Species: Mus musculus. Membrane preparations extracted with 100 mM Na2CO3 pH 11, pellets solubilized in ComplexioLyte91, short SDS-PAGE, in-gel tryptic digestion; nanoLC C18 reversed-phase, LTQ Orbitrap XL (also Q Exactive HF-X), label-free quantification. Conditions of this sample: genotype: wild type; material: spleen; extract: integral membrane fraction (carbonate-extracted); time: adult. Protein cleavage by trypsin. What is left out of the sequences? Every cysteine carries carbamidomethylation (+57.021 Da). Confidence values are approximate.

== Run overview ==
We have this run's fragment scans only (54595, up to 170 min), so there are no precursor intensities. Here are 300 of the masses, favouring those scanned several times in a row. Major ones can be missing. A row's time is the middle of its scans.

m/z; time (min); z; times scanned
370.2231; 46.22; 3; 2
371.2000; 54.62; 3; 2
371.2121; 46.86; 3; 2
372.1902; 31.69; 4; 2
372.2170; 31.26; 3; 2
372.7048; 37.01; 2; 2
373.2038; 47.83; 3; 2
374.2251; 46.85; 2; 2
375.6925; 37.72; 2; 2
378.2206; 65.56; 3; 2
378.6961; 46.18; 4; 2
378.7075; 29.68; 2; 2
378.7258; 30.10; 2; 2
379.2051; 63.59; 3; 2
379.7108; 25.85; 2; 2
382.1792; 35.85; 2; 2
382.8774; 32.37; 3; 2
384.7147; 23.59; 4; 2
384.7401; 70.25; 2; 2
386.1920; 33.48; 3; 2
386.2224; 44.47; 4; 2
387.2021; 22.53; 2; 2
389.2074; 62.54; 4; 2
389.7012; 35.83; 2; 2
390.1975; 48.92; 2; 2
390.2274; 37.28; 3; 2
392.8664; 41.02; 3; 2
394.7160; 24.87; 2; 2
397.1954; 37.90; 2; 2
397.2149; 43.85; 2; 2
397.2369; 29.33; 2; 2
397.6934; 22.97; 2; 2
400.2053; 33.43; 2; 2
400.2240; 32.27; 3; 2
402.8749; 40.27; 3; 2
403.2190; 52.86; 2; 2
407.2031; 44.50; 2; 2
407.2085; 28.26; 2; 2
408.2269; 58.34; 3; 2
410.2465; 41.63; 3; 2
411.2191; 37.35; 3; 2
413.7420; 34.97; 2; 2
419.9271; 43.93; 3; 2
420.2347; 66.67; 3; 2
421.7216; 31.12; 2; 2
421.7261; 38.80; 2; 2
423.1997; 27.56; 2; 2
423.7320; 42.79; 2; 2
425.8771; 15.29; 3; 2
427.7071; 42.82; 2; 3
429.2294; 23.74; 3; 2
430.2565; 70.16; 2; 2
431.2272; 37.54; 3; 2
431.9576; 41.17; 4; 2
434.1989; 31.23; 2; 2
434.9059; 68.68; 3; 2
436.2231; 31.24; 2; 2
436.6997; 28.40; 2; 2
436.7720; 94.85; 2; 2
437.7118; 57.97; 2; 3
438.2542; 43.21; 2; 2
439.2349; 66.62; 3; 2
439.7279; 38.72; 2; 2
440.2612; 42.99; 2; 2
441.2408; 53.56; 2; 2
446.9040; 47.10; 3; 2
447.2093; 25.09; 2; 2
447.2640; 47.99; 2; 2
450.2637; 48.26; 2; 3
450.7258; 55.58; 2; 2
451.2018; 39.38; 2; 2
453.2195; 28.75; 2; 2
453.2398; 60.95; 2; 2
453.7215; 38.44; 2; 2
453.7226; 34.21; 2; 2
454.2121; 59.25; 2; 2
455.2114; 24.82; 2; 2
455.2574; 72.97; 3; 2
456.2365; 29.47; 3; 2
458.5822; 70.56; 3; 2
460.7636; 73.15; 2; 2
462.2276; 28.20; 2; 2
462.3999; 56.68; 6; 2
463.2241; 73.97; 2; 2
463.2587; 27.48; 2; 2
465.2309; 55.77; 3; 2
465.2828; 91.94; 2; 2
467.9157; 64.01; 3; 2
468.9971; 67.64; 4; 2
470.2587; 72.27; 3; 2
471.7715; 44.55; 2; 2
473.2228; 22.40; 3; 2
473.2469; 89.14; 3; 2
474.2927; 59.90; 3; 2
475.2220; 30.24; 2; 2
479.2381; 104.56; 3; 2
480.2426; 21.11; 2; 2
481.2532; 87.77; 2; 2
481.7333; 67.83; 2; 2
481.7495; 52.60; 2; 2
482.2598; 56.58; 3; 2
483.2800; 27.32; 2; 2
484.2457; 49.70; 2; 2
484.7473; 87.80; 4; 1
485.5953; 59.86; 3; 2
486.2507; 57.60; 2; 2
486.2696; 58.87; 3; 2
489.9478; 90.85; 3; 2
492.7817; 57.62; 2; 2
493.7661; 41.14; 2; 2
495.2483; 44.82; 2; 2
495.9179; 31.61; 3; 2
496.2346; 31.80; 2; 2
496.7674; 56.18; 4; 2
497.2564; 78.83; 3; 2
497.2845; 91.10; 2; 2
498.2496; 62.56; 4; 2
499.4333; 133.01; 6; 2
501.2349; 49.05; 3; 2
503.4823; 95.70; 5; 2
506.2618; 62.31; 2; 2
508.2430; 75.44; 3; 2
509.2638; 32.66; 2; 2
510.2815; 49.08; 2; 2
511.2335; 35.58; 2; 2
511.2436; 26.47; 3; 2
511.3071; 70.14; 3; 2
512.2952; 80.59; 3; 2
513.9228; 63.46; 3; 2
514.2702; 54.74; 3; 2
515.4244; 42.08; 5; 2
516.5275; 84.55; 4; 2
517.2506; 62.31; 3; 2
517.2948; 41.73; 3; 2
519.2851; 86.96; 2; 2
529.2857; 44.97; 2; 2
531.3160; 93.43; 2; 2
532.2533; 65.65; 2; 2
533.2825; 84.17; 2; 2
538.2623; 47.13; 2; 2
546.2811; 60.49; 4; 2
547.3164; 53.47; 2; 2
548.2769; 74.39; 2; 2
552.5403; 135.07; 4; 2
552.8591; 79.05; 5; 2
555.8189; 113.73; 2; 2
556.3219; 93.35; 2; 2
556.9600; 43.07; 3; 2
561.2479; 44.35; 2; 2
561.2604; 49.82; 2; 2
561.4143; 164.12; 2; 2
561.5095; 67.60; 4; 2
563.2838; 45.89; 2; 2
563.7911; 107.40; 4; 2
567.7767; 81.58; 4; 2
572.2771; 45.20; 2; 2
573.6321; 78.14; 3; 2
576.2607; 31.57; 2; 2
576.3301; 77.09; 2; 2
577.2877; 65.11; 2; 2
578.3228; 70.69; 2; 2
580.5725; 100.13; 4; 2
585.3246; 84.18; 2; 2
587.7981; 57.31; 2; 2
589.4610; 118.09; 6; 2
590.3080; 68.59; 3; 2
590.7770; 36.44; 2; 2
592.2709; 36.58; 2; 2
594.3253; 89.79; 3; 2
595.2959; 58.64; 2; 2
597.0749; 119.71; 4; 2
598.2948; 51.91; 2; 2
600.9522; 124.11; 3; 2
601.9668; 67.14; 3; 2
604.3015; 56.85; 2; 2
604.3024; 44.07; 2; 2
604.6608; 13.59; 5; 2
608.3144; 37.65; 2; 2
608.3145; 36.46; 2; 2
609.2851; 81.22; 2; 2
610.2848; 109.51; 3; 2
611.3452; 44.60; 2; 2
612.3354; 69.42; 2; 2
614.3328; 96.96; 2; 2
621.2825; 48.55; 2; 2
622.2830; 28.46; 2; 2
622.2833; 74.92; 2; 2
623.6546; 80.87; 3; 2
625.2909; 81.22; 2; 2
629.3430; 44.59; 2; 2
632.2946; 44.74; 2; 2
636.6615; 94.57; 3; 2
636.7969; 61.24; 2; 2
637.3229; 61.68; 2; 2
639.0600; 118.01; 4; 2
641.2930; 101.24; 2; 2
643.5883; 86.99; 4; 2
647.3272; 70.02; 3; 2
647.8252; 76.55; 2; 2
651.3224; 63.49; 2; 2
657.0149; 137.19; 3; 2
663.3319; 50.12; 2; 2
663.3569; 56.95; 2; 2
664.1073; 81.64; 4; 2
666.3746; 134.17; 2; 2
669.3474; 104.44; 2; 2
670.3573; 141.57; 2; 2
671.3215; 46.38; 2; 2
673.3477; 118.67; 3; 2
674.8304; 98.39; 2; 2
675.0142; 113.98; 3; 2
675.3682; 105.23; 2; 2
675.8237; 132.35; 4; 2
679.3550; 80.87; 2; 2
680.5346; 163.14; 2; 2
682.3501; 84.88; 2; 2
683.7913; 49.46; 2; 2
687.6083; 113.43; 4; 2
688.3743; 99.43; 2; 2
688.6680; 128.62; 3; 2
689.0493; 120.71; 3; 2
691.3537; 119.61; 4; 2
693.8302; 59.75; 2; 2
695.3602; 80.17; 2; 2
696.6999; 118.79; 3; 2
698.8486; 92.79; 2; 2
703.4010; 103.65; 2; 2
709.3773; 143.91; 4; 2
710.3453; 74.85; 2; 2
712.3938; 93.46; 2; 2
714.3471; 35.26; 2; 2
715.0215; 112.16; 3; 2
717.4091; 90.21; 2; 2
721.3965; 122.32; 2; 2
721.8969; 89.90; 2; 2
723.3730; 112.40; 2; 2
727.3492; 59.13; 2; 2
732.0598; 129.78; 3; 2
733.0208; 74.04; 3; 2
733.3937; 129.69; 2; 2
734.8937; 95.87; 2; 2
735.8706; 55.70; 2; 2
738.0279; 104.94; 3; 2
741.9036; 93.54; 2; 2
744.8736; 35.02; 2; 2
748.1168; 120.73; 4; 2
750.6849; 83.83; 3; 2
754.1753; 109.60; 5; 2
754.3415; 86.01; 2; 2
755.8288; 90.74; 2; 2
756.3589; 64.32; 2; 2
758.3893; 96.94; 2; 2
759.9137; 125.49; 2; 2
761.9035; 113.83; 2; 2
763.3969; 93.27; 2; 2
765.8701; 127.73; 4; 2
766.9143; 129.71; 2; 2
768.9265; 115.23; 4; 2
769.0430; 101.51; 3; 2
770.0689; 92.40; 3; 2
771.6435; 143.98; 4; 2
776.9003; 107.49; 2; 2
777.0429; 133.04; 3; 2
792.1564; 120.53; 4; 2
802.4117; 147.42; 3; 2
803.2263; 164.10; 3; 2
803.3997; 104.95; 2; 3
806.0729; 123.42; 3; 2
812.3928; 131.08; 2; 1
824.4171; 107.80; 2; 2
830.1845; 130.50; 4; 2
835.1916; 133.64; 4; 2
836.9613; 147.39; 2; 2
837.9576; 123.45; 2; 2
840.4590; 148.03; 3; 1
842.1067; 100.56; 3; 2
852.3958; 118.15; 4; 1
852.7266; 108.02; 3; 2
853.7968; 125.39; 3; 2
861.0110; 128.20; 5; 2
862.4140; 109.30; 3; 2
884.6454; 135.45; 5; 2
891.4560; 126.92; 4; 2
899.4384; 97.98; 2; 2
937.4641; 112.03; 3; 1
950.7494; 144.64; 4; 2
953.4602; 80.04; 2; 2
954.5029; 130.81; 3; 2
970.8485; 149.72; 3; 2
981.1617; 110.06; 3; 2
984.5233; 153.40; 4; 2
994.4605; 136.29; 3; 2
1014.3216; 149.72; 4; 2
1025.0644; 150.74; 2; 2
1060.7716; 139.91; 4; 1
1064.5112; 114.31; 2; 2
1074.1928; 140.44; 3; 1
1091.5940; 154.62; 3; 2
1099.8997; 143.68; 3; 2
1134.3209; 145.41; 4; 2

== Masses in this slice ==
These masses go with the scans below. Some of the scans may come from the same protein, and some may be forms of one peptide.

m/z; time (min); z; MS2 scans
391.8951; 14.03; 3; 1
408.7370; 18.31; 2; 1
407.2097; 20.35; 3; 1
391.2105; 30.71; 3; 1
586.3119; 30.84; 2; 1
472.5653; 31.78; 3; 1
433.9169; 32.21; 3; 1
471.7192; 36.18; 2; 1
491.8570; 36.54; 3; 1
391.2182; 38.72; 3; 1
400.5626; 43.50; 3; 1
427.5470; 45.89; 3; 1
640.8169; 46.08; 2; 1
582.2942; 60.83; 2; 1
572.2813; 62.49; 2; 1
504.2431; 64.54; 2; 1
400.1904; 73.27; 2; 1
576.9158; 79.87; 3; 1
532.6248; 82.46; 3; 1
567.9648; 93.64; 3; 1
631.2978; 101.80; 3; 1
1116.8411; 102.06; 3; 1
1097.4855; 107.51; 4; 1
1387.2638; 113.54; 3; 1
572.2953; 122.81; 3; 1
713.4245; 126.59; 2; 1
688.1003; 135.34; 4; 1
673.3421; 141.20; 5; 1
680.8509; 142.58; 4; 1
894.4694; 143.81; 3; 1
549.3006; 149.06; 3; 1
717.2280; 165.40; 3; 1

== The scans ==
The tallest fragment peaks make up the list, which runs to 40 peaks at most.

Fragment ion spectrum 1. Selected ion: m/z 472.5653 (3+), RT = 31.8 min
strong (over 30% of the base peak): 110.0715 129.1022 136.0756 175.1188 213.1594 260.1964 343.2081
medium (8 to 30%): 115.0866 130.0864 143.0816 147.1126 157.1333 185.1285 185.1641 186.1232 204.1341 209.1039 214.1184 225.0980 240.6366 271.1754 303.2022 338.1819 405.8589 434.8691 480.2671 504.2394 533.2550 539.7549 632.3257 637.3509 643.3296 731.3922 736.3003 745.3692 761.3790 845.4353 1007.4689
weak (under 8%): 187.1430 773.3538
Peaks accounted for: [(175.1188, "y_1 +R"), (343.2081, "y_3 +PA"), (480.2671, "y_4 +H"), (240.6366, "y_4^2"), (643.3296, "y_5 +Y"), (1007.4689, "y_9"), (504.2394, "y_9^2"), (539.7549, "y_10^2 +A"), (405.8589, "y_11^3 +H"), (434.8691, "y_12^3 +S"), (338.1819, "b_3 +LSH"), (773.3538, "b_8"), (209.1039, "int HA"), (225.0980, "int SH"), (110.0715, "imm. H"), (136.0756, "imm. Y")]
Ranked matches:
#1 LSHASGGYYHPAR - near certain
From: Protein tyrosine phosphatase receptor type C-associated protein (Ptprcap, Q64697)

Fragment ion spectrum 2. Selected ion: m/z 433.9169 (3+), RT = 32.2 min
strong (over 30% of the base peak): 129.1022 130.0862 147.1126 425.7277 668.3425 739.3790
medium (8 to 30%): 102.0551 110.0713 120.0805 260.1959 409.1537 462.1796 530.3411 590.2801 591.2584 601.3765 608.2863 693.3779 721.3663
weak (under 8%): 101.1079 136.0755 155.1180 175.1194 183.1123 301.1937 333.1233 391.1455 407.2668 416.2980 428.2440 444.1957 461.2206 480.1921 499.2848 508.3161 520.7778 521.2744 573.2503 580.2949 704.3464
Peaks accounted for: [(147.1126, "y_1 +K"), (416.2980, "y_3 +LR"), (530.3411, "y_4 +N"), (601.3765, "y_5 +A"), (301.1937, "y_5^2"), (499.2848, "b_4"), (129.1022, "y_1-H2O"), (130.0862, "y_1-NH3"), (520.7778, "y_9-H2O^2"), (521.2744, "y_9-NH3^2"), (101.1079, "a_1"), (428.2440, "parent-NH3^3"), (102.0551, "imm. E")]
Ranked matches:
#1 KLQEAEANLRK - near certain
From: Rho GTPase-activating protein 45 (Arhgap45, Q3TBD2)
Apparently also in the isolation window: KACTFIK/2 at m/z 434.24, with y_2 260.1959, y_3 407.2668, b_4 461.2206, y_4 508.3161, b_5 608.2863, y_5 668.3425, b_6 721.3663, y_6 739.3790

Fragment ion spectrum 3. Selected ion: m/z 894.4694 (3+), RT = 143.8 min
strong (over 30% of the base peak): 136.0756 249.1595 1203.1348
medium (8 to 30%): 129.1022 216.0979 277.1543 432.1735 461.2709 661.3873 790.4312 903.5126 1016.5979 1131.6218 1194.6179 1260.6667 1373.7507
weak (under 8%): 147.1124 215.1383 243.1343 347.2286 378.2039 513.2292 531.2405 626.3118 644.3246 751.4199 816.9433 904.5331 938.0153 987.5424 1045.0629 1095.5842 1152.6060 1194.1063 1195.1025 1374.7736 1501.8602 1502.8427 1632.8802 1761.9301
Peaks accounted for: [(147.1124, "y_1 +K"), (347.2286, "y_3 +SI"), (461.2709, "y_4 +N"), (661.3873, "y_6 +SI"), (790.4312, "y_7 +E"), (903.5126, "y_8 +L"), (1016.5979, "y_9 +I"), (1131.6218, "y_10 +D"), (1260.6667, "y_11 +E"), (1373.7507, "y_12 +L"), (1501.8602, "y_13 +K"), (751.4199, "y_13^2"), (1632.8802, "y_14 +M"), (816.9433, "y_14^2"), (1761.9301, "y_15 +E"), (938.0153, "y_16^2 +L"), (987.5424, "y_17^2 +V"), (1045.0629, "y_18^2 +D"), (1095.5842, "y_19^2 +T"), (1152.6060, "y_20^2 +N"), (1203.1348, "y_21^2 +T"), (277.1543, "b_2 +YI"), (378.2039, "b_3 +T"), (129.1022, "y_1-H2O"), (1194.1063, "y_21-H2O^2"), (1194.6179, "y_21-NH3^2"), (249.1595, "a_2"), (215.1383, "int IT"), (216.0979, "int TN"), (243.1343, "int LE"), (432.1735, "int TNTD"), (136.0756, "imm. Y")]
Ranked matches:
#1 YITNTDVLEMKLEDILESINSIK - near certain
From: Transmembrane emp24 domain-containing protein 5 (Tmed5, Q9CXE7)

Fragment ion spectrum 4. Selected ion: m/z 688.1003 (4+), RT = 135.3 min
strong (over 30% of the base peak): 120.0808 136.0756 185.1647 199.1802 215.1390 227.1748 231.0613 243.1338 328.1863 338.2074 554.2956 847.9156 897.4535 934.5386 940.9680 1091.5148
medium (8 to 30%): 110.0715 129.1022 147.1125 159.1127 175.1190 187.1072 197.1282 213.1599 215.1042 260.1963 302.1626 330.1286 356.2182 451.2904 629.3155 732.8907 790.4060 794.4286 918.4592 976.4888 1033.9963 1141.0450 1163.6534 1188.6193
Peaks accounted for: [(147.1125, "y_1 +K"), (260.1963, "y_2 +I"), (794.4286, "y_6"), (1188.6193, "y_9 +HEK"), (732.8907, "y_11^2 +YL"), (790.4060, "y_12^2 +D"), (847.9156, "y_13^2 +D"), (897.4535, "y_14^2 +V"), (940.9680, "y_15^2 +S"), (976.4888, "y_16^2 +A"), (1033.9963, "y_17^2 +D"), (1091.5148, "y_18^2 +D"), (1141.0450, "y_19^2 +V"), (243.1338, "b_2 +EI"), (356.2182, "b_3 +I"), (129.1022, "y_1-H2O"), (338.2074, "b_3-H2O"), (451.2904, "b_4-H2O"), (215.1390, "a_2"), (159.1127, "int SV-CO"), (185.1647, "int LV-CO"), (187.1072, "int SV"), (199.1802, "int II-CO"), (213.1599, "int LV"), (215.1042, "int VD"), (227.1748, "int II"), (231.0613, "int DD"), (328.1863, "int LVD"), (330.1286, "int VDD"), (110.0715, "imm. H"), (136.0756, "imm. Y")]
Ranked matches:
#1 EIILVDDASVDDYLHEKLEEYIK - near certain
From: Polypeptide N-acetylgalactosaminyltransferase 3 (Galnt3, P70419)

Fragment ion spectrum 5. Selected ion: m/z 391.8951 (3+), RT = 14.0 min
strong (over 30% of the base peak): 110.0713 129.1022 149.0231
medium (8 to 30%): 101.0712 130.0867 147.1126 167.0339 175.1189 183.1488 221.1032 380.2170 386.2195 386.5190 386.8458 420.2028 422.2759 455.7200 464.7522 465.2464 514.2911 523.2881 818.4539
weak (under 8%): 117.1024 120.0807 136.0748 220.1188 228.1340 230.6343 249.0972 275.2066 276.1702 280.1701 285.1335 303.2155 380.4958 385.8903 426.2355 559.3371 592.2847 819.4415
Peaks accounted for: [(147.1126, "y_1 +K"), (275.2066, "y_2 +K"), (422.2759, "y_3 +F"), (559.3371, "y_4 +H"), (280.1701, "y_4^2"), (818.4539, "y_7 +SAT"), (523.2881, "y_9^2 +VQ"), (514.2911, "b_5"), (129.1022, "y_1-H2O"), (130.0867, "y_1-NH3"), (464.7522, "y_8-H2O^2"), (465.2464, "y_8-NH3^2"), (426.2355, "b_4-NH3"), (385.8903, "parent-H2O^3"), (386.2195, "parent-NH3^3"), (101.0712, "imm. Q"), (110.0713, "imm. H"), (120.0807, "imm. F")]
Ranked matches:
#1 KVQSATHFKK - near certain
From: Vacuolar protein sorting-associated protein 4B (Vps4b, P46467) (or a close relative)

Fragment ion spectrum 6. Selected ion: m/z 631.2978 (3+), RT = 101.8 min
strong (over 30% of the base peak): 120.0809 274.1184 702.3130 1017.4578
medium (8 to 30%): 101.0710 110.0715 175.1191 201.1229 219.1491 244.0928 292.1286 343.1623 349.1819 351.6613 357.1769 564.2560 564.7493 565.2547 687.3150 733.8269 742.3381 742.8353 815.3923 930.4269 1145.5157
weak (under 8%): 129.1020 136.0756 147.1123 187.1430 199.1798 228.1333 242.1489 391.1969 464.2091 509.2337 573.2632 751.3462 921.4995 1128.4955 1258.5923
Peaks accounted for: [(175.1191, "y_1 +R"), (349.1819, "y_3 +SS"), (464.2091, "y_4 +D"), (565.2547, "y_5 +T"), (702.3130, "y_6 +H"), (351.6613, "y_6^2"), (815.3923, "y_7 +I"), (930.4269, "y_8 +D"), (1017.4578, "y_9 +S"), (509.2337, "y_9^2"), (1145.5157, "y_10 +Q"), (573.2632, "y_10^2"), (1258.5923, "y_11 +I"), (687.3150, "y_12^2 +D"), (751.3462, "y_13^2 +Q"), (292.1286, "b_3 +GSF"), (391.1969, "b_4 +V"), (1128.4955, "y_10-NH3"), (564.2560, "y_10-H2O^2"), (564.7493, "y_10-NH3^2"), (742.3381, "y_13-H2O^2"), (742.8353, "y_13-NH3^2"), (274.1184, "b_3-H2O"), (228.1333, "int VQ"), (242.1489, "int IQ"), (244.0928, "int QD"), (343.1623, "int VQD"), (357.1769, "int QDI"), (101.0710, "imm. Q"), (110.0715, "imm. H"), (120.0809, "imm. F")]
Ranked matches:
#1 GSFVQDIQSDIHTDSSR - near certain
From: Acyl-CoA-binding domain-containing protein 5 (Acbd5, Q5XG73)

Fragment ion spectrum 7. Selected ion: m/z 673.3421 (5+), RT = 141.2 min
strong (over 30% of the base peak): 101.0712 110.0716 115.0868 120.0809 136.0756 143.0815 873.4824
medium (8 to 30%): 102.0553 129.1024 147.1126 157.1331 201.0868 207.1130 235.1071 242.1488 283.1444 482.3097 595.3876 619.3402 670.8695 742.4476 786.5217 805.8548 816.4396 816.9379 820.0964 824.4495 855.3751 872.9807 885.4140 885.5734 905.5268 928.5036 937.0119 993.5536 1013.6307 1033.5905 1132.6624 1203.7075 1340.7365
Peaks accounted for: [(147.1126, "y_1 +K"), (482.3097, "y_4 +HVV"), (595.3876, "y_5 +L"), (742.4476, "y_6 +F"), (905.5268, "y_7 +Y"), (1033.5905, "y_8 +Q"), (1132.6624, "y_9 +V"), (1203.7075, "y_10 +A"), (1340.7365, "y_11 +H"), (670.8695, "y_11^2"), (816.4396, "y_13^2 +YQ"), (872.9807, "y_14^2 +L"), (937.0119, "y_15^2 +Q"), (993.5536, "y_16^2 +L"), (143.0815, "b_2 +AA"), (885.4140, "b_9"), (129.1024, "y_1-H2O"), (928.5036, "y_15-NH3^2"), (115.0868, "a_2"), (201.0868, "int EA"), (242.1488, "int LQ"), (101.0712, "imm. Q"), (102.0553, "imm. E"), (110.0716, "imm. H"), (120.0809, "imm. F"), (136.0756, "imm. Y"), (816.9379, "y_13^2 13C"), (873.4824, "y_14^2 13C")]
Ranked matches:
#1 AAQEDKAGNYEEALQLYQHAVQYFLHVVK - near certain
From: Vacuolar protein sorting-associated protein 4B (Vps4b, P46467)

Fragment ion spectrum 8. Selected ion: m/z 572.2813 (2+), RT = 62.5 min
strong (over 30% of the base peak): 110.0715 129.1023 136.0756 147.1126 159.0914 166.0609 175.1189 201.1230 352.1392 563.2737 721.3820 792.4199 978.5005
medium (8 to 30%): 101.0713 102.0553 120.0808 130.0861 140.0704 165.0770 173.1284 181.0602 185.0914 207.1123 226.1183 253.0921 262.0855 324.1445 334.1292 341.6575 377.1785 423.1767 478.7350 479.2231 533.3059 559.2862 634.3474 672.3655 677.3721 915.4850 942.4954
Peaks accounted for: [(175.1189, "y_1 +R"), (533.3059, "y_5"), (634.3474, "y_6 +T"), (721.3820, "y_7 +S"), (792.4199, "y_8 +A"), (978.5005, "y_9 +W"), (166.0609, "b_1 +[+27.9949]-H"), (352.1392, "b_2 +W"), (423.1767, "b_3 +A"), (334.1292, "b_2-H2O"), (324.1445, "a_2"), (563.2737, "parent-H2O^2"), (173.1284, "int SL-CO"), (201.1230, "int SL"), (110.0715, "imm. H"), (159.0914, "imm. W")]
Ranked matches:
#1 [+27.9949]-HWASTGTSLR - very likely
From: Hereditary hemochromatosis protein homolog (Hfe, P70387)

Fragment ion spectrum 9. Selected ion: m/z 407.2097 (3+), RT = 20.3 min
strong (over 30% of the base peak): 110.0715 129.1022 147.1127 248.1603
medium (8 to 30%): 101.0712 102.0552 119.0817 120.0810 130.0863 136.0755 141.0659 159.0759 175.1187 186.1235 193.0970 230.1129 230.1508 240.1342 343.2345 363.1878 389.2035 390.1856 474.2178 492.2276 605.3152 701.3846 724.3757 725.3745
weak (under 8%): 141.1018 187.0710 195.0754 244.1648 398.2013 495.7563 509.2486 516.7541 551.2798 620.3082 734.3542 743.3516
Peaks accounted for: [(147.1127, "y_1 +K"), (248.1603, "y_2 +T"), (363.1878, "y_3 +D"), (492.2276, "y_4 +E"), (605.3152, "y_5 +L"), (734.3542, "y_6 +E"), (495.7563, "y_8^2 +KQ"), (230.1129, "b_2 +TQ"), (129.1022, "y_1-H2O"), (130.0863, "y_1-NH3"), (230.1508, "y_2-H2O"), (474.2178, "y_4-H2O"), (551.2798, "y_9-NH3^2"), (101.0712, "imm. Q"), (102.0552, "imm. E")]
Ranked matches:
#1 TQKQELEDTK - near certain
From: Rho GTPase-activating protein 45 (Arhgap45, Q3TBD2)

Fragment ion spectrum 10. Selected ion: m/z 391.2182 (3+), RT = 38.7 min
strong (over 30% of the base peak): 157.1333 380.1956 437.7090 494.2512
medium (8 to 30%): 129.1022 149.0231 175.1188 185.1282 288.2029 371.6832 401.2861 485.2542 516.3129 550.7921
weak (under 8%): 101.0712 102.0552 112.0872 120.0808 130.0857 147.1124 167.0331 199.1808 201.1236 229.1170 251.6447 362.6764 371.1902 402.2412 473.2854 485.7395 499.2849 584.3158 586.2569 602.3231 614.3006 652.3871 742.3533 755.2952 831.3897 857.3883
Compared with scan 2, this peptide measures about 128.10 Da lighter. Shared peaks include scan 2's b_4. Shifted by that mass: scan 2's y_3 to 288.2029 (y_2 here), y_4 to 402.2412 (y_3 here), y_5 to 473.2854 (y_4 here).
Peaks accounted for: [(175.1188, "y_1 +R"), (288.2029, "y_2 +L"), (402.2412, "y_3 +N"), (473.2854, "y_4 +A"), (602.3231, "y_5 +E"), (499.2849, "b_4"), (584.3158, "y_5-H2O"), (101.0712, "imm. Q"), (102.0552, "imm. E"), (112.0872, "imm. R-NH3")]
Ranked matches:
#1 KLQEAEANLR - very likely
From: Rho GTPase-activating protein 45 (Arhgap45, Q3TBD2)

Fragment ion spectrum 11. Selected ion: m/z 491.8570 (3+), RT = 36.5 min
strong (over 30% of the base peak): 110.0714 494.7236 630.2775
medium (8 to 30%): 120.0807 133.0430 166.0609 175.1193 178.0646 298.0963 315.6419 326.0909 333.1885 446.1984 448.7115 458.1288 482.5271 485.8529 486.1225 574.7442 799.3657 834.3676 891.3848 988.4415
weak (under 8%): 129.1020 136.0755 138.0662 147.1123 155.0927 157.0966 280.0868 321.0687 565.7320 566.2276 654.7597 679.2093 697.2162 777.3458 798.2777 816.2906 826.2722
Peaks accounted for: [(175.1193, "y_1 +R"), (333.1885, "y_3 +SA"), (630.2775, "y_5 +HC"), (315.6419, "y_5^2"), (777.3458, "y_6 +F"), (834.3676, "y_7 +G"), (891.3848, "y_8 +G"), (446.1984, "y_8^2"), (988.4415, "y_9 +P"), (494.7236, "y_9^2"), (574.7442, "y_10^2 +C"), (654.7597, "y_11^2 +C"), (166.0609, "b_1 +[+27.9949]-H"), (326.0909, "b_2 +C"), (486.1225, "b_3 +C"), (697.2162, "b_6 +PGG"), (565.7320, "y_10-H2O^2"), (566.2276, "y_10-NH3^2"), (679.2093, "b_6-H2O"), (826.2722, "b_7-H2O"), (138.0662, "a_1"), (298.0963, "a_2"), (458.1288, "a_3"), (485.8529, "parent-H2O^3"), (321.0687, "int CC"), (110.0714, "imm. H"), (120.0807, "imm. F"), (133.0430, "imm. C(cam)")]
Ranked matches:
#1 [+27.9949]-HCCPGGFHCSAR - very likely
From: Progranulin (Grn, P28798)

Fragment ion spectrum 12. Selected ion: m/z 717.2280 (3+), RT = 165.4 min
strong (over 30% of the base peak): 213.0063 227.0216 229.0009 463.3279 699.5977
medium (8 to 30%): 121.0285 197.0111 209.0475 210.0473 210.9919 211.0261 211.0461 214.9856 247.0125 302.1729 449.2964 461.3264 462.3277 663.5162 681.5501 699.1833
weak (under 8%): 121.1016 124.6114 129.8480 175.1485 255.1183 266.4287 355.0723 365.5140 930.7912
Peaks accounted for: -
Ranked matches: no reliable match

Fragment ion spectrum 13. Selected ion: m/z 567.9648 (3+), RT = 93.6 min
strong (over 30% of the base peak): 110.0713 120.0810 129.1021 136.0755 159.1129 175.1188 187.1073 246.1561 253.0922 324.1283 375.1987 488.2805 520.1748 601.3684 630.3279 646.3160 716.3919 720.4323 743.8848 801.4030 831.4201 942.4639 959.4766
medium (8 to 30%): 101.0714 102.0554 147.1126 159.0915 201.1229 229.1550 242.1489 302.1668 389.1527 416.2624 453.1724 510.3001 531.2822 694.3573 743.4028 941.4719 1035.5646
Peaks accounted for: [(175.1188, "y_1 +R"), (246.1561, "y_2 +A"), (375.1987, "y_3 +E"), (488.2805, "y_4 +L"), (601.3684, "y_5 +L"), (716.3919, "y_6 +D"), (831.4201, "y_7 +D"), (959.4766, "y_8 +Q"), (630.3279, "b_5"), (941.4719, "y_8-H2O"), (242.1489, "int LQ"), (101.0714, "imm. Q"), (102.0554, "imm. E")]
Ranked matches:
#1 LKECVLQDDLLEAR - near certain
From: Rho GTPase-activating protein 45 (Arhgap45, Q3TBD2)

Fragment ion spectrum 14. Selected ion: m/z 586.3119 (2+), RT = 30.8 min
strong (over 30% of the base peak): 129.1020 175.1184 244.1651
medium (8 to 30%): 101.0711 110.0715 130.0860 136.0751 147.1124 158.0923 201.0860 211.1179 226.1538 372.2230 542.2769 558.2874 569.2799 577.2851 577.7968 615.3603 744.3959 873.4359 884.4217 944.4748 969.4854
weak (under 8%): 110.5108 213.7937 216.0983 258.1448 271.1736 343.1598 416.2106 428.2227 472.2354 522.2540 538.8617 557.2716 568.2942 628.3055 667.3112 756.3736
Peaks accounted for: [(175.1184, "y_1 +R"), (615.3603, "y_6"), (744.3959, "y_7 +E"), (873.4359, "y_8 +E"), (944.4748, "y_9 +A"), (428.2227, "b_4"), (557.2716, "b_5 +E"), (628.3055, "b_6 +A"), (756.3736, "b_8 +AG"), (884.4217, "b_9 +Q"), (158.0923, "y_1-NH3"), (271.1736, "y_2-NH3"), (542.2769, "y_10-NH3^2"), (211.1179, "b_2-NH3"), (577.7968, "parent-NH3^2"), (101.0711, "imm. Q")]
Ranked matches:
#1 ARAEEAAGQLR - near certain
From: Retinol dehydrogenase 14 (Rdh14, Q9ERI6)

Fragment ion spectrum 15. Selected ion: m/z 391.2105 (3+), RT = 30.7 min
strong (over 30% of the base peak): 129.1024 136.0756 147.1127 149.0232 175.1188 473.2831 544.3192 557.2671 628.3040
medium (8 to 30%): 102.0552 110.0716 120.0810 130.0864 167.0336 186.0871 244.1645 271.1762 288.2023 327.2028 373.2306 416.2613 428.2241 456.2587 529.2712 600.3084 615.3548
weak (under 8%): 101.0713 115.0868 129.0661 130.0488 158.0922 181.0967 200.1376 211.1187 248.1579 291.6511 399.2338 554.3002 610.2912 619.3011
The same neutral mass as scan 14, at another charge and at about the same time. Shared peaks include that scan's b_4, b_5, b_6, y_1 and y_6.
Peaks accounted for: [(175.1188, "y_1 +R"), (288.2023, "y_2 +L"), (416.2613, "y_3 +Q"), (473.2831, "y_4 +G"), (544.3192, "y_5 +A"), (615.3548, "y_6 +A"), (428.2241, "b_4"), (557.2671, "b_5 +E"), (628.3040, "b_6 +A"), (158.0922, "y_1-NH3"), (271.1762, "y_2-NH3"), (399.2338, "y_3-NH3"), (456.2587, "y_4-NH3"), (211.1187, "b_2-NH3"), (610.2912, "b_6-H2O"), (529.2712, "a_5"), (600.3084, "a_6"), (129.0661, "int AG"), (186.0871, "int GQ"), (101.0713, "imm. Q"), (102.0552, "imm. E")]
Ranked matches:
#1 ARAEEAAGQLR - near certain
From: Retinol dehydrogenase 14 (Rdh14, Q9ERI6)

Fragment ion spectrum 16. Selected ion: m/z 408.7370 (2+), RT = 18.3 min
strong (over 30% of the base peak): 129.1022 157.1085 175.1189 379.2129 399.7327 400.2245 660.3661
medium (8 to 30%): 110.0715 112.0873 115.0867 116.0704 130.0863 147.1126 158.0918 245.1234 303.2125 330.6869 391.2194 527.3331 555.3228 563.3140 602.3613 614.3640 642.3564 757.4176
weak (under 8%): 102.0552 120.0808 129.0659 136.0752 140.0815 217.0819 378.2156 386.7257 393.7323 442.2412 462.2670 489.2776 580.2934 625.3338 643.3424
Peaks accounted for: [(175.1189, "y_1 +R"), (462.2670, "y_4 +SLS"), (563.3140, "y_5 +T"), (660.3661, "y_6 +P"), (330.6869, "y_6^2"), (442.2412, "b_4"), (555.3228, "b_5 +L"), (642.3564, "b_6 +S"), (157.1085, "y_1-H2O"), (158.0918, "y_1-NH3"), (245.1234, "y_2-NH3"), (643.3424, "y_6-NH3"), (625.3338, "b_6-NH3"), (527.3331, "a_5"), (614.3640, "a_6"), (399.7327, "parent-H2O^2"), (400.2245, "parent-NH3^2"), (112.0873, "imm. R-NH3")]
Ranked matches:
#1 RPTSLSR - near certain
From: Rho GTPase-activating protein 45 (Arhgap45, Q3TBD2) (or a close relative)

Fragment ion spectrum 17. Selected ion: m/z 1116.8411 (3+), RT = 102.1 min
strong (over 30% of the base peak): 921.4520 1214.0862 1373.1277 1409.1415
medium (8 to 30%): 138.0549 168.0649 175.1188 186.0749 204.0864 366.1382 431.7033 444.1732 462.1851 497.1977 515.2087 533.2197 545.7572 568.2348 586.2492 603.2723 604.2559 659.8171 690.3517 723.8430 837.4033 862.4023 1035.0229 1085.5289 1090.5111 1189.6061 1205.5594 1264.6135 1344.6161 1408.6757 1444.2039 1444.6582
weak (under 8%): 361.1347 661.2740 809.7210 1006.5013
Peaks accounted for: [(175.1188, "y_1 +R"), (690.3517, "y_5"), (862.4023, "y_7 +GD"), (431.7033, "y_7^2"), (1090.5111, "y_9 +ID"), (545.7572, "y_9^2"), (603.2723, "y_10^2 +D"), (659.8171, "y_11^2 +L"), (723.8430, "y_12^2 +Q"), (837.4033, "y_14^2 +NI"), (921.4520, "y_16^2 +PA"), (1006.5013, "y_18^2 +GL"), (1035.0229, "y_19^2 +G"), (1085.5289, "y_20^2 +T"), (1214.0862, "y_22^2 +PC"), (1264.6135, "y_23^2 +T"), (1344.6161, "y_24^2 +C"), (1373.1277, "y_25^2 +G"), (361.1347, "b_4"), (462.1851, "b_5 +T"), (533.2197, "b_6 +A"), (604.2559, "b_7 +A"), (661.2740, "b_8 +G"), (444.1732, "b_5-H2O"), (515.2087, "b_6-H2O"), (586.2492, "b_7-H2O")]
Ranked matches:
#1 ASSDTAAGCTPCTGGLPANIQLDIDGDRETER - near certain
From: Ras GTPase-activating protein 3 (Rasa3, Q60790)

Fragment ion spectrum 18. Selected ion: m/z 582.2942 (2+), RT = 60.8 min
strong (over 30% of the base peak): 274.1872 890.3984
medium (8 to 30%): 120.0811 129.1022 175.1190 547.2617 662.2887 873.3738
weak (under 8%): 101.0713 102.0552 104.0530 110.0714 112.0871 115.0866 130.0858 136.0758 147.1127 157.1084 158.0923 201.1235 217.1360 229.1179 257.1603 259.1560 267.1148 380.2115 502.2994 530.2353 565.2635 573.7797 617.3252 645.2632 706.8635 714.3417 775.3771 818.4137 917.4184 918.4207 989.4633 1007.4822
Peaks accounted for: [(175.1190, "y_1 +R"), (274.1872, "y_2 +V"), (502.2994, "y_4 +LD"), (617.3252, "y_5 +D"), (1007.4822, "y_8 +FQD"), (547.2617, "b_4"), (662.2887, "b_5 +D"), (775.3771, "b_6 +L"), (890.3984, "b_7 +D"), (989.4633, "b_8 +V"), (157.1084, "y_1-H2O"), (158.0923, "y_1-NH3"), (257.1603, "y_2-NH3"), (714.3417, "y_6-H2O"), (530.2353, "b_4-NH3"), (645.2632, "b_5-NH3"), (873.3738, "b_7-NH3"), (573.7797, "parent-NH3^2"), (201.1235, "int DL-CO"), (229.1179, "int DL"), (101.0713, "imm. Q"), (112.0871, "imm. R-NH3"), (120.0811, "imm. F")]
Ranked matches:
#1 RFQDDLDVR - near certain
From: Ras GTPase-activating protein 3 (Rasa3, Q60790)

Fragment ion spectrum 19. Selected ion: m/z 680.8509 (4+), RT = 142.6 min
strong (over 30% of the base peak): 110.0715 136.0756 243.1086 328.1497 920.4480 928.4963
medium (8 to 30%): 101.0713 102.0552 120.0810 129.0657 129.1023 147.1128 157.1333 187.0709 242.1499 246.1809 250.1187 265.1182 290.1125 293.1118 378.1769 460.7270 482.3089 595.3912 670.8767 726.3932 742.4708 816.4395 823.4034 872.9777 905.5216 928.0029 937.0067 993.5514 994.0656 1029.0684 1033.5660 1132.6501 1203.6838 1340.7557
Compared with scan 7, the neutral mass is about 642.30 Da lighter. Shared peaks include scan 7's y_9, y_10, y_11, y_11^2, y_13^2, y_14^2, y_15^2 and y_16^2. Shifted by that mass: that scan's b_9 to 243.1086 (b_3 here).
Peaks accounted for: [(147.1128, "y_1 +K"), (246.1809, "y_2 +V"), (482.3089, "y_4 +HV"), (595.3912, "y_5 +L"), (905.5216, "y_7 +YF"), (1132.6501, "y_9 +VQ"), (1203.6838, "y_10 +A"), (1340.7557, "y_11 +H"), (670.8767, "y_11^2"), (816.4395, "y_13^2 +YQ"), (872.9777, "y_14^2 +L"), (937.0067, "y_15^2 +Q"), (993.5514, "y_16^2 +L"), (1029.0684, "y_17^2 +A"), (129.0657, "b_2 +AG"), (243.1086, "b_3 +N"), (129.1023, "y_1-H2O"), (726.3932, "y_12-NH3^2"), (928.4963, "y_15-NH3^2"), (101.0713, "a_2"), (242.1499, "int LQ"), (265.1182, "int YE-CO"), (293.1118, "int YE"), (102.0552, "imm. E"), (110.0715, "imm. H"), (120.0810, "imm. F"), (136.0756, "imm. Y")]
Ranked matches:
#1 AGNYEEALQLYQHAVQYFLHVVK - near certain
From: Vacuolar protein sorting-associated protein 4B (Vps4b, P46467)

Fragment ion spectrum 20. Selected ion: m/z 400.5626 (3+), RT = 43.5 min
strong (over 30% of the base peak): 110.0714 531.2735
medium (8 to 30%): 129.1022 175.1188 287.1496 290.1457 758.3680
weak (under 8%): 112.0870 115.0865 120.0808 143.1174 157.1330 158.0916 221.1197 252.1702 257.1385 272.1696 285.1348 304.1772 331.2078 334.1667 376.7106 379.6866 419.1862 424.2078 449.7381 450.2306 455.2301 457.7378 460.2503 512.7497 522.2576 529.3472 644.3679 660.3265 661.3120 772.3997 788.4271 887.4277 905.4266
Peaks accounted for: [(175.1188, "y_1 +R"), (660.3265, "y_5"), (788.4271, "y_6 +K"), (158.0916, "y_1-NH3"), (257.1385, "y_4-H2O^2"), (449.7381, "y_7-H2O^2"), (450.2306, "y_7-NH3^2"), (143.1174, "a_2"), (112.0870, "imm. R-NH3")]
Ranked matches:
#1 VAIQKEDLQR - very likely
From: Ras GTPase-activating protein 3 (Rasa3, Q60790)

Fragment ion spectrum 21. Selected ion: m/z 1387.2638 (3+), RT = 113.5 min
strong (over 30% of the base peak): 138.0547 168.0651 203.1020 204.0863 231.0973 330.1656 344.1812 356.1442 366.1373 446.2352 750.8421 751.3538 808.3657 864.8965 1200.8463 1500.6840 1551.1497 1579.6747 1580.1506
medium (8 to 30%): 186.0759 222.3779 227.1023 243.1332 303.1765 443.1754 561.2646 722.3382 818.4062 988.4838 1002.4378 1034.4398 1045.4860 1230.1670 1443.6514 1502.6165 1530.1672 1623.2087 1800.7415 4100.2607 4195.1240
Peaks accounted for: [(303.1765, "y_2 +QR"), (561.2646, "y_4 +EE"), (818.4062, "y_6 +KE"), (1443.6514, "y_13"), (722.3382, "y_13^2"), (1500.6840, "y_14 +G"), (750.8421, "y_14^2"), (808.3657, "y_15^2 +D"), (864.8965, "y_16^2 +I"), (1045.4860, "y_19^2 +DFV"), (1502.6165, "y_27^2"), (1551.1497, "y_28^2 +P"), (1579.6747, "y_29^2 +G"), (1623.2087, "y_30^2 +S"), (1800.7415, "y_33^2 +PEE"), (231.0973, "b_2 +TE"), (344.1812, "b_3 +L"), (1002.4378, "b_9"), (203.1020, "a_2"), (227.1023, "int PE"), (243.1332, "int EL"), (330.1656, "int LES"), (356.1442, "int PEE"), (443.1754, "int ESPE")]
Ranked matches:
#1 TELESPEESGPPEDEEDAEDFVIDGGPEEAAAKEEEQR - very likely
From: Protein tyrosine phosphatase receptor type C-associated protein (Ptprcap, Q64697)

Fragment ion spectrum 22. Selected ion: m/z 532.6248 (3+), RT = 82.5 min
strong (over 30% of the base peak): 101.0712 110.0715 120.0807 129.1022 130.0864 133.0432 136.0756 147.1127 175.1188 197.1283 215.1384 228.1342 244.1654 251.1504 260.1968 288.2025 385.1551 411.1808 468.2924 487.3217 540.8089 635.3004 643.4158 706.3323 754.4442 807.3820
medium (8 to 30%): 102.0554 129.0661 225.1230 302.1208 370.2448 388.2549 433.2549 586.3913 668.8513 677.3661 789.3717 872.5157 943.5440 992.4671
Peaks accounted for: [(147.1127, "y_1 +K"), (260.1968, "y_2 +L"), (388.2549, "y_3 +Q"), (487.3217, "y_4 +V"), (244.1654, "y_4^2"), (586.3913, "y_5 +V"), (643.4158, "y_6 +G"), (872.5157, "y_8 +TQ"), (943.5440, "y_9 +A"), (540.8089, "y_10^2 +H"), (677.3661, "y_12^2 +CL"), (129.1022, "y_1-H2O"), (130.0864, "y_1-NH3"), (370.2448, "y_3-H2O"), (754.4442, "y_7-NH3"), (668.8513, "y_12-NH3^2"), (225.1230, "b_2-H2O"), (385.1551, "b_3-H2O"), (635.3004, "b_5-H2O"), (706.3323, "b_6-H2O"), (807.3820, "b_7-H2O"), (992.4671, "b_9-H2O"), (102.0554, "a_1"), (215.1384, "a_2"), (228.1342, "int VQ"), (251.1504, "int LH"), (411.1808, "int CLH"), (101.0712, "imm. Q"), (110.0715, "imm. H"), (133.0432, "imm. C(cam)")]
Ranked matches:
#1 ELCLHATQGVVQLK - near certain
From: Polypeptide N-acetylgalactosaminyltransferase 3 (Galnt3, P70419)

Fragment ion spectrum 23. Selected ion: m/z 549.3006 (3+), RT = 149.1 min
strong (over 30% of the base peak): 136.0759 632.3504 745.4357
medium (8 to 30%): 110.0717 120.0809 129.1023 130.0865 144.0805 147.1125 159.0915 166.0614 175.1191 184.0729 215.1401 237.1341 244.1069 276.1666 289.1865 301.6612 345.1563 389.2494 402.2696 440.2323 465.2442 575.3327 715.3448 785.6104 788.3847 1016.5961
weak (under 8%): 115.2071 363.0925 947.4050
Peaks accounted for: [(175.1191, "y_1 +R"), (276.1666, "y_2 +T"), (389.2494, "y_3 +L"), (575.3327, "y_4 +W"), (632.3504, "y_5 +G"), (745.4357, "y_6 +L"), (1016.5961, "y_9 +SAL"), (345.1563, "b_3 +LAC"), (788.3847, "b_7"), (215.1401, "int LT"), (244.1069, "int GW"), (159.0915, "imm. W")]
Ranked matches:
#1 LACWVSALLGWLTR - near certain
From: AarF domain-containing protein kinase 1 (Adck1, Q9D0L4)

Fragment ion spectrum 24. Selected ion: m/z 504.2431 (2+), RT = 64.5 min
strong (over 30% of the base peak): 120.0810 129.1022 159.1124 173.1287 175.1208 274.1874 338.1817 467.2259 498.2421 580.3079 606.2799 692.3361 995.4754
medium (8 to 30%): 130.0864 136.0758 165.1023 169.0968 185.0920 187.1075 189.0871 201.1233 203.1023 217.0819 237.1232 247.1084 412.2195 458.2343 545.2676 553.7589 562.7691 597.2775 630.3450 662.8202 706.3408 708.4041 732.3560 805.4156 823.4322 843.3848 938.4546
Peaks accounted for: [(175.1208, "y_1 +R"), (274.1874, "y_2 +V"), (732.3560, "y_6"), (843.3848, "y_7-NH3"), (120.0810, "imm. F")]
Ranked matches:
#1 FQDDLDVR - very likely
From: Ras GTPase-activating protein 3 (Rasa3, Q60790)

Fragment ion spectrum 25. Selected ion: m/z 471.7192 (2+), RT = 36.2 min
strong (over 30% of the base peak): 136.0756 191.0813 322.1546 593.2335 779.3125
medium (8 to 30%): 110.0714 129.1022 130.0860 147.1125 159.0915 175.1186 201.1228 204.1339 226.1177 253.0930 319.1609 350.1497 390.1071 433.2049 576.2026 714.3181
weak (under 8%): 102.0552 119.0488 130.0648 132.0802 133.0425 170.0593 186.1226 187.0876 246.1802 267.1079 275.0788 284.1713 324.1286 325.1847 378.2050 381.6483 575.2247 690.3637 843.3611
Peaks accounted for: [(147.1125, "y_1 +K"), (284.1713, "y_2 +H"), (714.3181, "y_5 +WDE"), (843.3611, "y_6 +E"), (129.1022, "y_1-H2O"), (130.0860, "y_1-NH3"), (201.1228, "a_2"), (102.0552, "imm. E"), (110.0714, "imm. H"), (159.0915, "imm. W")]
Ranked matches:
#1 VEWDEHK - near certain
From: Hereditary hemochromatosis protein homolog (Hfe, P70387)
Apparently also in the isolation window: YWCNDGK/2 at m/z 471.69, with y_2 204.1339, y_3 319.1609, b_2 350.1497, y_4 433.2049, y_5 593.2335, y_6 779.3125

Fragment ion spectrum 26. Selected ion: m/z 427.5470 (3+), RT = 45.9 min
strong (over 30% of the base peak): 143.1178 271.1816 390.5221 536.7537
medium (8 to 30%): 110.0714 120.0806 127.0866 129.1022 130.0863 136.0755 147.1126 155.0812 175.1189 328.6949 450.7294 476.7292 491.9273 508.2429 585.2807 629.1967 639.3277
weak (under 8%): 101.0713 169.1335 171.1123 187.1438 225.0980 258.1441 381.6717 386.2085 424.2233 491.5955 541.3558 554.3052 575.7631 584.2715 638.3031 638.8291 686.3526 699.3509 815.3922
Peaks accounted for: [(147.1126, "y_1 +K"), (686.3526, "y_5"), (815.3922, "y_6 +E"), (476.7292, "y_7^2 +H"), (584.2715, "y_9^2 +TN"), (129.1022, "y_1-H2O"), (130.0863, "y_1-NH3"), (258.1441, "y_2-NH3"), (575.7631, "y_9-NH3^2"), (187.1438, "a_2"), (101.0713, "imm. Q"), (110.0714, "imm. H"), (120.0806, "imm. F"), (136.0755, "imm. Y")]
Ranked matches:
#1 LTNHEFTYQK - near certain
From: Ras GTPase-activating protein 3 (Rasa3, Q60790)

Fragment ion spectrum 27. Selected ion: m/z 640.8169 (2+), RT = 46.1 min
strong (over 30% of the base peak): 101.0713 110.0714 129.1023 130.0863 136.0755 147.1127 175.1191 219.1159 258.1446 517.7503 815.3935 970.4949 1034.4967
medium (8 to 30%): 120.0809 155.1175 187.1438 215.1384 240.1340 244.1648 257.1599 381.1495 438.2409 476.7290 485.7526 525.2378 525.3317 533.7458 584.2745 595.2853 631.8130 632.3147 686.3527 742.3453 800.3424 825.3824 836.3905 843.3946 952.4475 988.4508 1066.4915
The same neutral mass as scan 26, in a different charge state and at about the same time. Recurring here: that scan's y_1, y_5, y_6, y_7^2 and y_9^2.
Peaks accounted for: [(147.1127, "y_1 +K"), (438.2409, "y_3 +YQ"), (686.3527, "y_5 +FT"), (815.3935, "y_6 +E"), (952.4475, "y_7 +H"), (476.7290, "y_7^2"), (1066.4915, "y_8 +N"), (533.7458, "y_8^2"), (584.2745, "y_9^2 +T"), (215.1384, "b_2 +LT"), (595.2853, "b_5 +NHE"), (742.3453, "b_6 +F"), (843.3946, "b_7 +T"), (129.1023, "y_1-H2O"), (130.0863, "y_1-NH3"), (257.1599, "y_2-H2O"), (258.1446, "y_2-NH3"), (525.2378, "y_8-NH3^2"), (825.3824, "b_7-H2O"), (988.4508, "b_8-H2O"), (187.1438, "a_2"), (631.8130, "parent-H2O^2"), (632.3147, "parent-NH3^2"), (381.1495, "int NHE"), (101.0713, "imm. Q"), (110.0714, "imm. H"), (120.0809, "imm. F"), (136.0755, "imm. Y")]
Ranked matches:
#1 LTNHEFTYQK - near certain
From: Ras GTPase-activating protein 3 (Rasa3, Q60790)

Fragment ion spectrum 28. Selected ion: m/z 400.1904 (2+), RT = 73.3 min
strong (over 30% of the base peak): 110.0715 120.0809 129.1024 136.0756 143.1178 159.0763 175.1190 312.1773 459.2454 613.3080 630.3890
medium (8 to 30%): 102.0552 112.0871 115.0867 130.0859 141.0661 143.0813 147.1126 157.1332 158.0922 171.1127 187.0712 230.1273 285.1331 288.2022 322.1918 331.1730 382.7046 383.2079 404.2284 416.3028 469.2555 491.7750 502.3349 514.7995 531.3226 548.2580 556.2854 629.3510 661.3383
Peaks accounted for: [(175.1190, "y_1 +R"), (469.2555, "y_3 +FF"), (556.2854, "y_4 +S"), (613.3080, "y_5 +G"), (187.0712, "b_2 +DA"), (158.0922, "y_1-NH3"), (159.0763, "a_2"), (112.0871, "imm. R-NH3"), (120.0809, "imm. F")]
Ranked matches:
#1 DAGSFFR - near certain
From: AarF domain-containing protein kinase 1 (Adck1, Q9D0L4)

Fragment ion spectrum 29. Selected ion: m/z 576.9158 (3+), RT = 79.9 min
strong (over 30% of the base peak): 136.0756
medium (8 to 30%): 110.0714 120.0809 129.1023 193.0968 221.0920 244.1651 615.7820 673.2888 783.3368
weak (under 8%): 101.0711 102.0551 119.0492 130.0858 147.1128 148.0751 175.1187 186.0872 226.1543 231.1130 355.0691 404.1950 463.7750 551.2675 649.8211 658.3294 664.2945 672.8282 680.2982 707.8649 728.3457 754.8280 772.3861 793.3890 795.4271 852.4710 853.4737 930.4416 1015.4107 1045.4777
Peaks accounted for: [(147.1128, "y_1 +K"), (244.1651, "y_2 +P"), (404.1950, "y_3 +C"), (551.2675, "y_4 +F"), (680.2982, "y_5 +E"), (793.3890, "y_6 +L"), (930.4416, "y_7 +H"), (1045.4777, "y_8 +D"), (615.7820, "y_10^2 +GQ"), (673.2888, "y_11^2 +D"), (754.8280, "y_12^2 +Y"), (783.3368, "y_13^2 +G"), (221.0920, "b_2 +YG"), (129.1023, "y_1-H2O"), (130.0858, "y_1-NH3"), (226.1543, "y_2-H2O"), (664.2945, "y_11-H2O^2"), (193.0968, "a_2"), (186.0872, "int GQ"), (101.0711, "imm. Q"), (102.0551, "imm. E"), (110.0714, "imm. H"), (120.0809, "imm. F"), (136.0756, "imm. Y")]
Ranked matches:
#1 YGYDGQDHLEFCPK - near certain
From: Hereditary hemochromatosis protein homolog (Hfe, P70387)

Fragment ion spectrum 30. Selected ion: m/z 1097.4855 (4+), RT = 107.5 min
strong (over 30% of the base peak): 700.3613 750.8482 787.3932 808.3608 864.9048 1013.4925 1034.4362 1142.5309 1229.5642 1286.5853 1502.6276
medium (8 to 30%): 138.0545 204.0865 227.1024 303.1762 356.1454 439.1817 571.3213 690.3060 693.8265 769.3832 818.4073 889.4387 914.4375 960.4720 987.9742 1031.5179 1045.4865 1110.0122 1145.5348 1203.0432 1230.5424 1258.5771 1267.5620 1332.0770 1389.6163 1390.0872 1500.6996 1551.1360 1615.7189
Against scan 21, the neutral mass is about 227.14 Da heavier. The peaks in common include that scan's y_2, y_6, y_14, y_14^2, y_15^2, y_16^2, y_19^2 and y_27^2. Moved by the same mass: that scan's b_3 to 571.3213 (b_5 here), b_9 to 1229.5642 (b_11 here).
Peaks accounted for: [(303.1762, "y_2 +QR"), (690.3060, "y_5 +EEE"), (818.4073, "y_6 +K"), (889.4387, "y_7 +A"), (960.4720, "y_8 +A"), (1031.5179, "y_9 +A"), (693.8265, "y_12^2 +PEE"), (1500.6996, "y_14 +GG"), (750.8482, "y_14^2"), (1615.7189, "y_15 +D"), (808.3608, "y_15^2"), (864.9048, "y_16^2 +I"), (914.4375, "y_17^2 +V"), (987.9742, "y_18^2 +F"), (1045.4865, "y_19^2 +D"), (1110.0122, "y_20^2 +E"), (1145.5348, "y_21^2 +A"), (1203.0432, "y_22^2 +D"), (1267.5620, "y_23^2 +E"), (1332.0770, "y_24^2 +E"), (1389.6163, "y_25^2 +D"), (1502.6276, "y_27^2 +PE"), (1034.4362, "y_28^3 +P"), (571.3213, "b_5"), (700.3613, "b_6 +E"), (787.3932, "b_7 +S"), (1013.4925, "b_9 +PE"), (1142.5309, "b_10 +E"), (1229.5642, "b_11 +S"), (1286.5853, "b_12 +G"), (769.3832, "b_7-H2O"), (227.1024, "int PE"), (356.1454, "int PEE"), (439.1817, "int PPED")]
Ranked matches:
#1 ARTELESPEESGPPEDEEDAEDFVIDGGPEEAAAKEEEQR - near certain
From: Protein tyrosine phosphatase receptor type C-associated protein (Ptprcap, Q64697)

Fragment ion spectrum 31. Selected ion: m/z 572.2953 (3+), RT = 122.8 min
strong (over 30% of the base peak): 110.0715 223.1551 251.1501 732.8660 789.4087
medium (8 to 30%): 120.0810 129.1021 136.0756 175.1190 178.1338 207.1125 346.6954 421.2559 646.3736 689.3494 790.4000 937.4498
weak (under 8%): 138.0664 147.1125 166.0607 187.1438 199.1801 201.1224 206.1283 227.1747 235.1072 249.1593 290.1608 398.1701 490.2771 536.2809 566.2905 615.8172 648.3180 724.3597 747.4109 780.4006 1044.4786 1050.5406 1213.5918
Peaks accounted for: [(175.1190, "y_1 +R"), (421.2559, "y_3 +VF"), (536.2809, "y_4 +D"), (346.6954, "y_5^2 +R"), (615.8172, "y_9^2"), (689.3494, "y_10^2 +F"), (732.8660, "y_11^2 +S"), (789.4087, "y_12^2 +L"), (251.1501, "b_2 +HL"), (648.3180, "b_5 +SFY"), (937.4498, "y_7-NH3"), (1050.5406, "y_8-NH3"), (1213.5918, "y_9-NH3"), (724.3597, "y_11-NH3^2"), (780.4006, "y_12-H2O^2"), (223.1551, "a_2"), (566.2905, "parent-H2O^3"), (201.1224, "int LS"), (207.1125, "int SF-CO"), (235.1072, "int SF"), (398.1701, "int SFY"), (110.0715, "imm. H"), (120.0810, "imm. F"), (136.0756, "imm. Y")]
Ranked matches:
#1 HLSFYIFDRDVFR - near certain
From: Ras GTPase-activating protein 3 (Rasa3, Q60790)

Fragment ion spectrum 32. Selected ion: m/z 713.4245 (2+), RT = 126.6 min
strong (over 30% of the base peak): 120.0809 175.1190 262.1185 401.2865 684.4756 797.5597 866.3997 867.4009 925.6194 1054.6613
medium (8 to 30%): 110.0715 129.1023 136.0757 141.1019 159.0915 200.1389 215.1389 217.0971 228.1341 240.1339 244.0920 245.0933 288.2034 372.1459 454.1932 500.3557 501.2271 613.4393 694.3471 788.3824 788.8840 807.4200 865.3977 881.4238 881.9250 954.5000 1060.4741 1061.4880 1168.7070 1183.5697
Peaks accounted for: [(175.1190, "y_1 +R"), (288.2034, "y_2 +I"), (401.2865, "y_3 +L"), (500.3557, "y_4 +V"), (613.4393, "y_5 +L"), (684.4756, "y_6 +A"), (797.5597, "y_7 +I"), (925.6194, "y_8 +Q"), (1054.6613, "y_9 +E"), (1168.7070, "y_10 +N"), (501.2271, "b_5"), (240.1339, "b_3-H2O"), (200.1389, "int LN-CO"), (228.1341, "int LN"), (244.0920, "int NE")]
Ranked matches:
#1 GSLNEQIALVLIR - near certain
From: Acyl-CoA-binding domain-containing protein 5 (Acbd5, Q5XG73)

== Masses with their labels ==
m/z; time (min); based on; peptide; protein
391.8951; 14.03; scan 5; KVQSATHFKK; Vps4b (or a close relative)
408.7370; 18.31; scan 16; RPTSLSR; Arhgap45 (or a close relative)
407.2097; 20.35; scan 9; TQKQELEDTK; Arhgap45
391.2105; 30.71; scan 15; ARAEEAAGQLR; Rdh14
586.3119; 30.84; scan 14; ARAEEAAGQLR; Rdh14
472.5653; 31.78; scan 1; LSHASGGYYHPAR; Ptprcap
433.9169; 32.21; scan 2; KLQEAEANLRK; Arhgap45
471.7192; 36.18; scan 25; VEWDEHK; Hfe
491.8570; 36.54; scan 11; [+27.9949]-HCCPGGFHCSAR; Grn
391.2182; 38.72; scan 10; KLQEAEANLR; Arhgap45
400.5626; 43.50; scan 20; VAIQKEDLQR; Rasa3
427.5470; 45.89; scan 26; LTNHEFTYQK; Rasa3
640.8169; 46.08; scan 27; LTNHEFTYQK; Rasa3
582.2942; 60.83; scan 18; RFQDDLDVR; Rasa3
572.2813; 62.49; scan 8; [+27.9949]-HWASTGTSLR; Hfe
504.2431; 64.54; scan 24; FQDDLDVR; Rasa3
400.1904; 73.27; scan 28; DAGSFFR; Adck1
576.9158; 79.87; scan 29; YGYDGQDHLEFCPK; Hfe
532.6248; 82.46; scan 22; ELCLHATQGVVQLK; Galnt3
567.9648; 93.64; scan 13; LKECVLQDDLLEAR; Arhgap45
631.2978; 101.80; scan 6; GSFVQDIQSDIHTDSSR; Acbd5
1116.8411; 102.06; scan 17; ASSDTAAGCTPCTGGLPANIQLDIDGDRETER; Rasa3
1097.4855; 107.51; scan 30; ARTELESPEESGPPEDEEDAEDFVIDGGPEEAAAKEEEQR; Ptprcap
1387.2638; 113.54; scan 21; TELESPEESGPPEDEEDAEDFVIDGGPEEAAAKEEEQR; Ptprcap
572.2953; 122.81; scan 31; HLSFYIFDRDVFR; Rasa3
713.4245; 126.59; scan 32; GSLNEQIALVLIR; Acbd5
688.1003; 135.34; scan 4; EIILVDDASVDDYLHEKLEEYIK; Galnt3
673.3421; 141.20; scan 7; AAQEDKAGNYEEALQLYQHAVQYFLHVVK; Vps4b
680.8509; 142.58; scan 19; AGNYEEALQLYQHAVQYFLHVVK; Vps4b
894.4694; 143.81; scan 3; YITNTDVLEMKLEDILESINSIK; Tmed5
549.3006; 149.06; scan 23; LACWVSALLGWLTR; Adck1
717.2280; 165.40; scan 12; no label; -

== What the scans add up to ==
- Scans 1, 21 and 30: 3 peptides of Protein tyrosine phosphatase receptor type C-associated protein (Ptprcap, Q64697). These scans cover residues 57-69 and 93-132 of its 197 residues.
- Scans 2, 9, 10, 13 and 16: 5 peptides of Rho GTPase-activating protein 45 (Arhgap45, Q3TBD2). These scans cover residues 63-69, 132-145, 393-403 and 474-483 of its 1116 residues. 1 of the peptides could also come from a close relative.
- Scans 4 and 22: 2 peptides of Polypeptide N-acetylgalactosaminyltransferase 3 (Galnt3, P70419). These scans cover residues 219-241 and 559-572 of its 633 residues.
- Scans 5, 7 and 19: 3 peptides of Vacuolar protein sorting-associated protein 4B (Vps4b, P46467). These scans cover residues 18-46 and 355-364 of its 444 residues. 1 of the peptides could also come from a close relative.
- Scans 6 and 32: 2 peptides of Acyl-CoA-binding domain-containing protein 5 (Acbd5, Q5XG73). These scans cover residues 232-248 and 420-432 of its 508 residues.
- Scans 8, 25 and 29: 3 peptides of Hereditary hemochromatosis protein homolog (Hfe, P70387). These scans cover residues 150-163, 179-185 and 227-236 of its 359 residues.
- Scans 17, 18, 20, 24, 26, 27 and 31: 6 peptides of Ras GTPase-activating protein 3 (Rasa3, Q60790). These scans cover residues 75-87, 95-104, 466-474, 605-614 and 701-732 of its 834 residues.
- Scans 23 and 28: 2 peptides of AarF domain-containing protein kinase 1 (Adck1, Q9D0L4). These scans cover residues 472-478 and 507-520 of its 525 residues.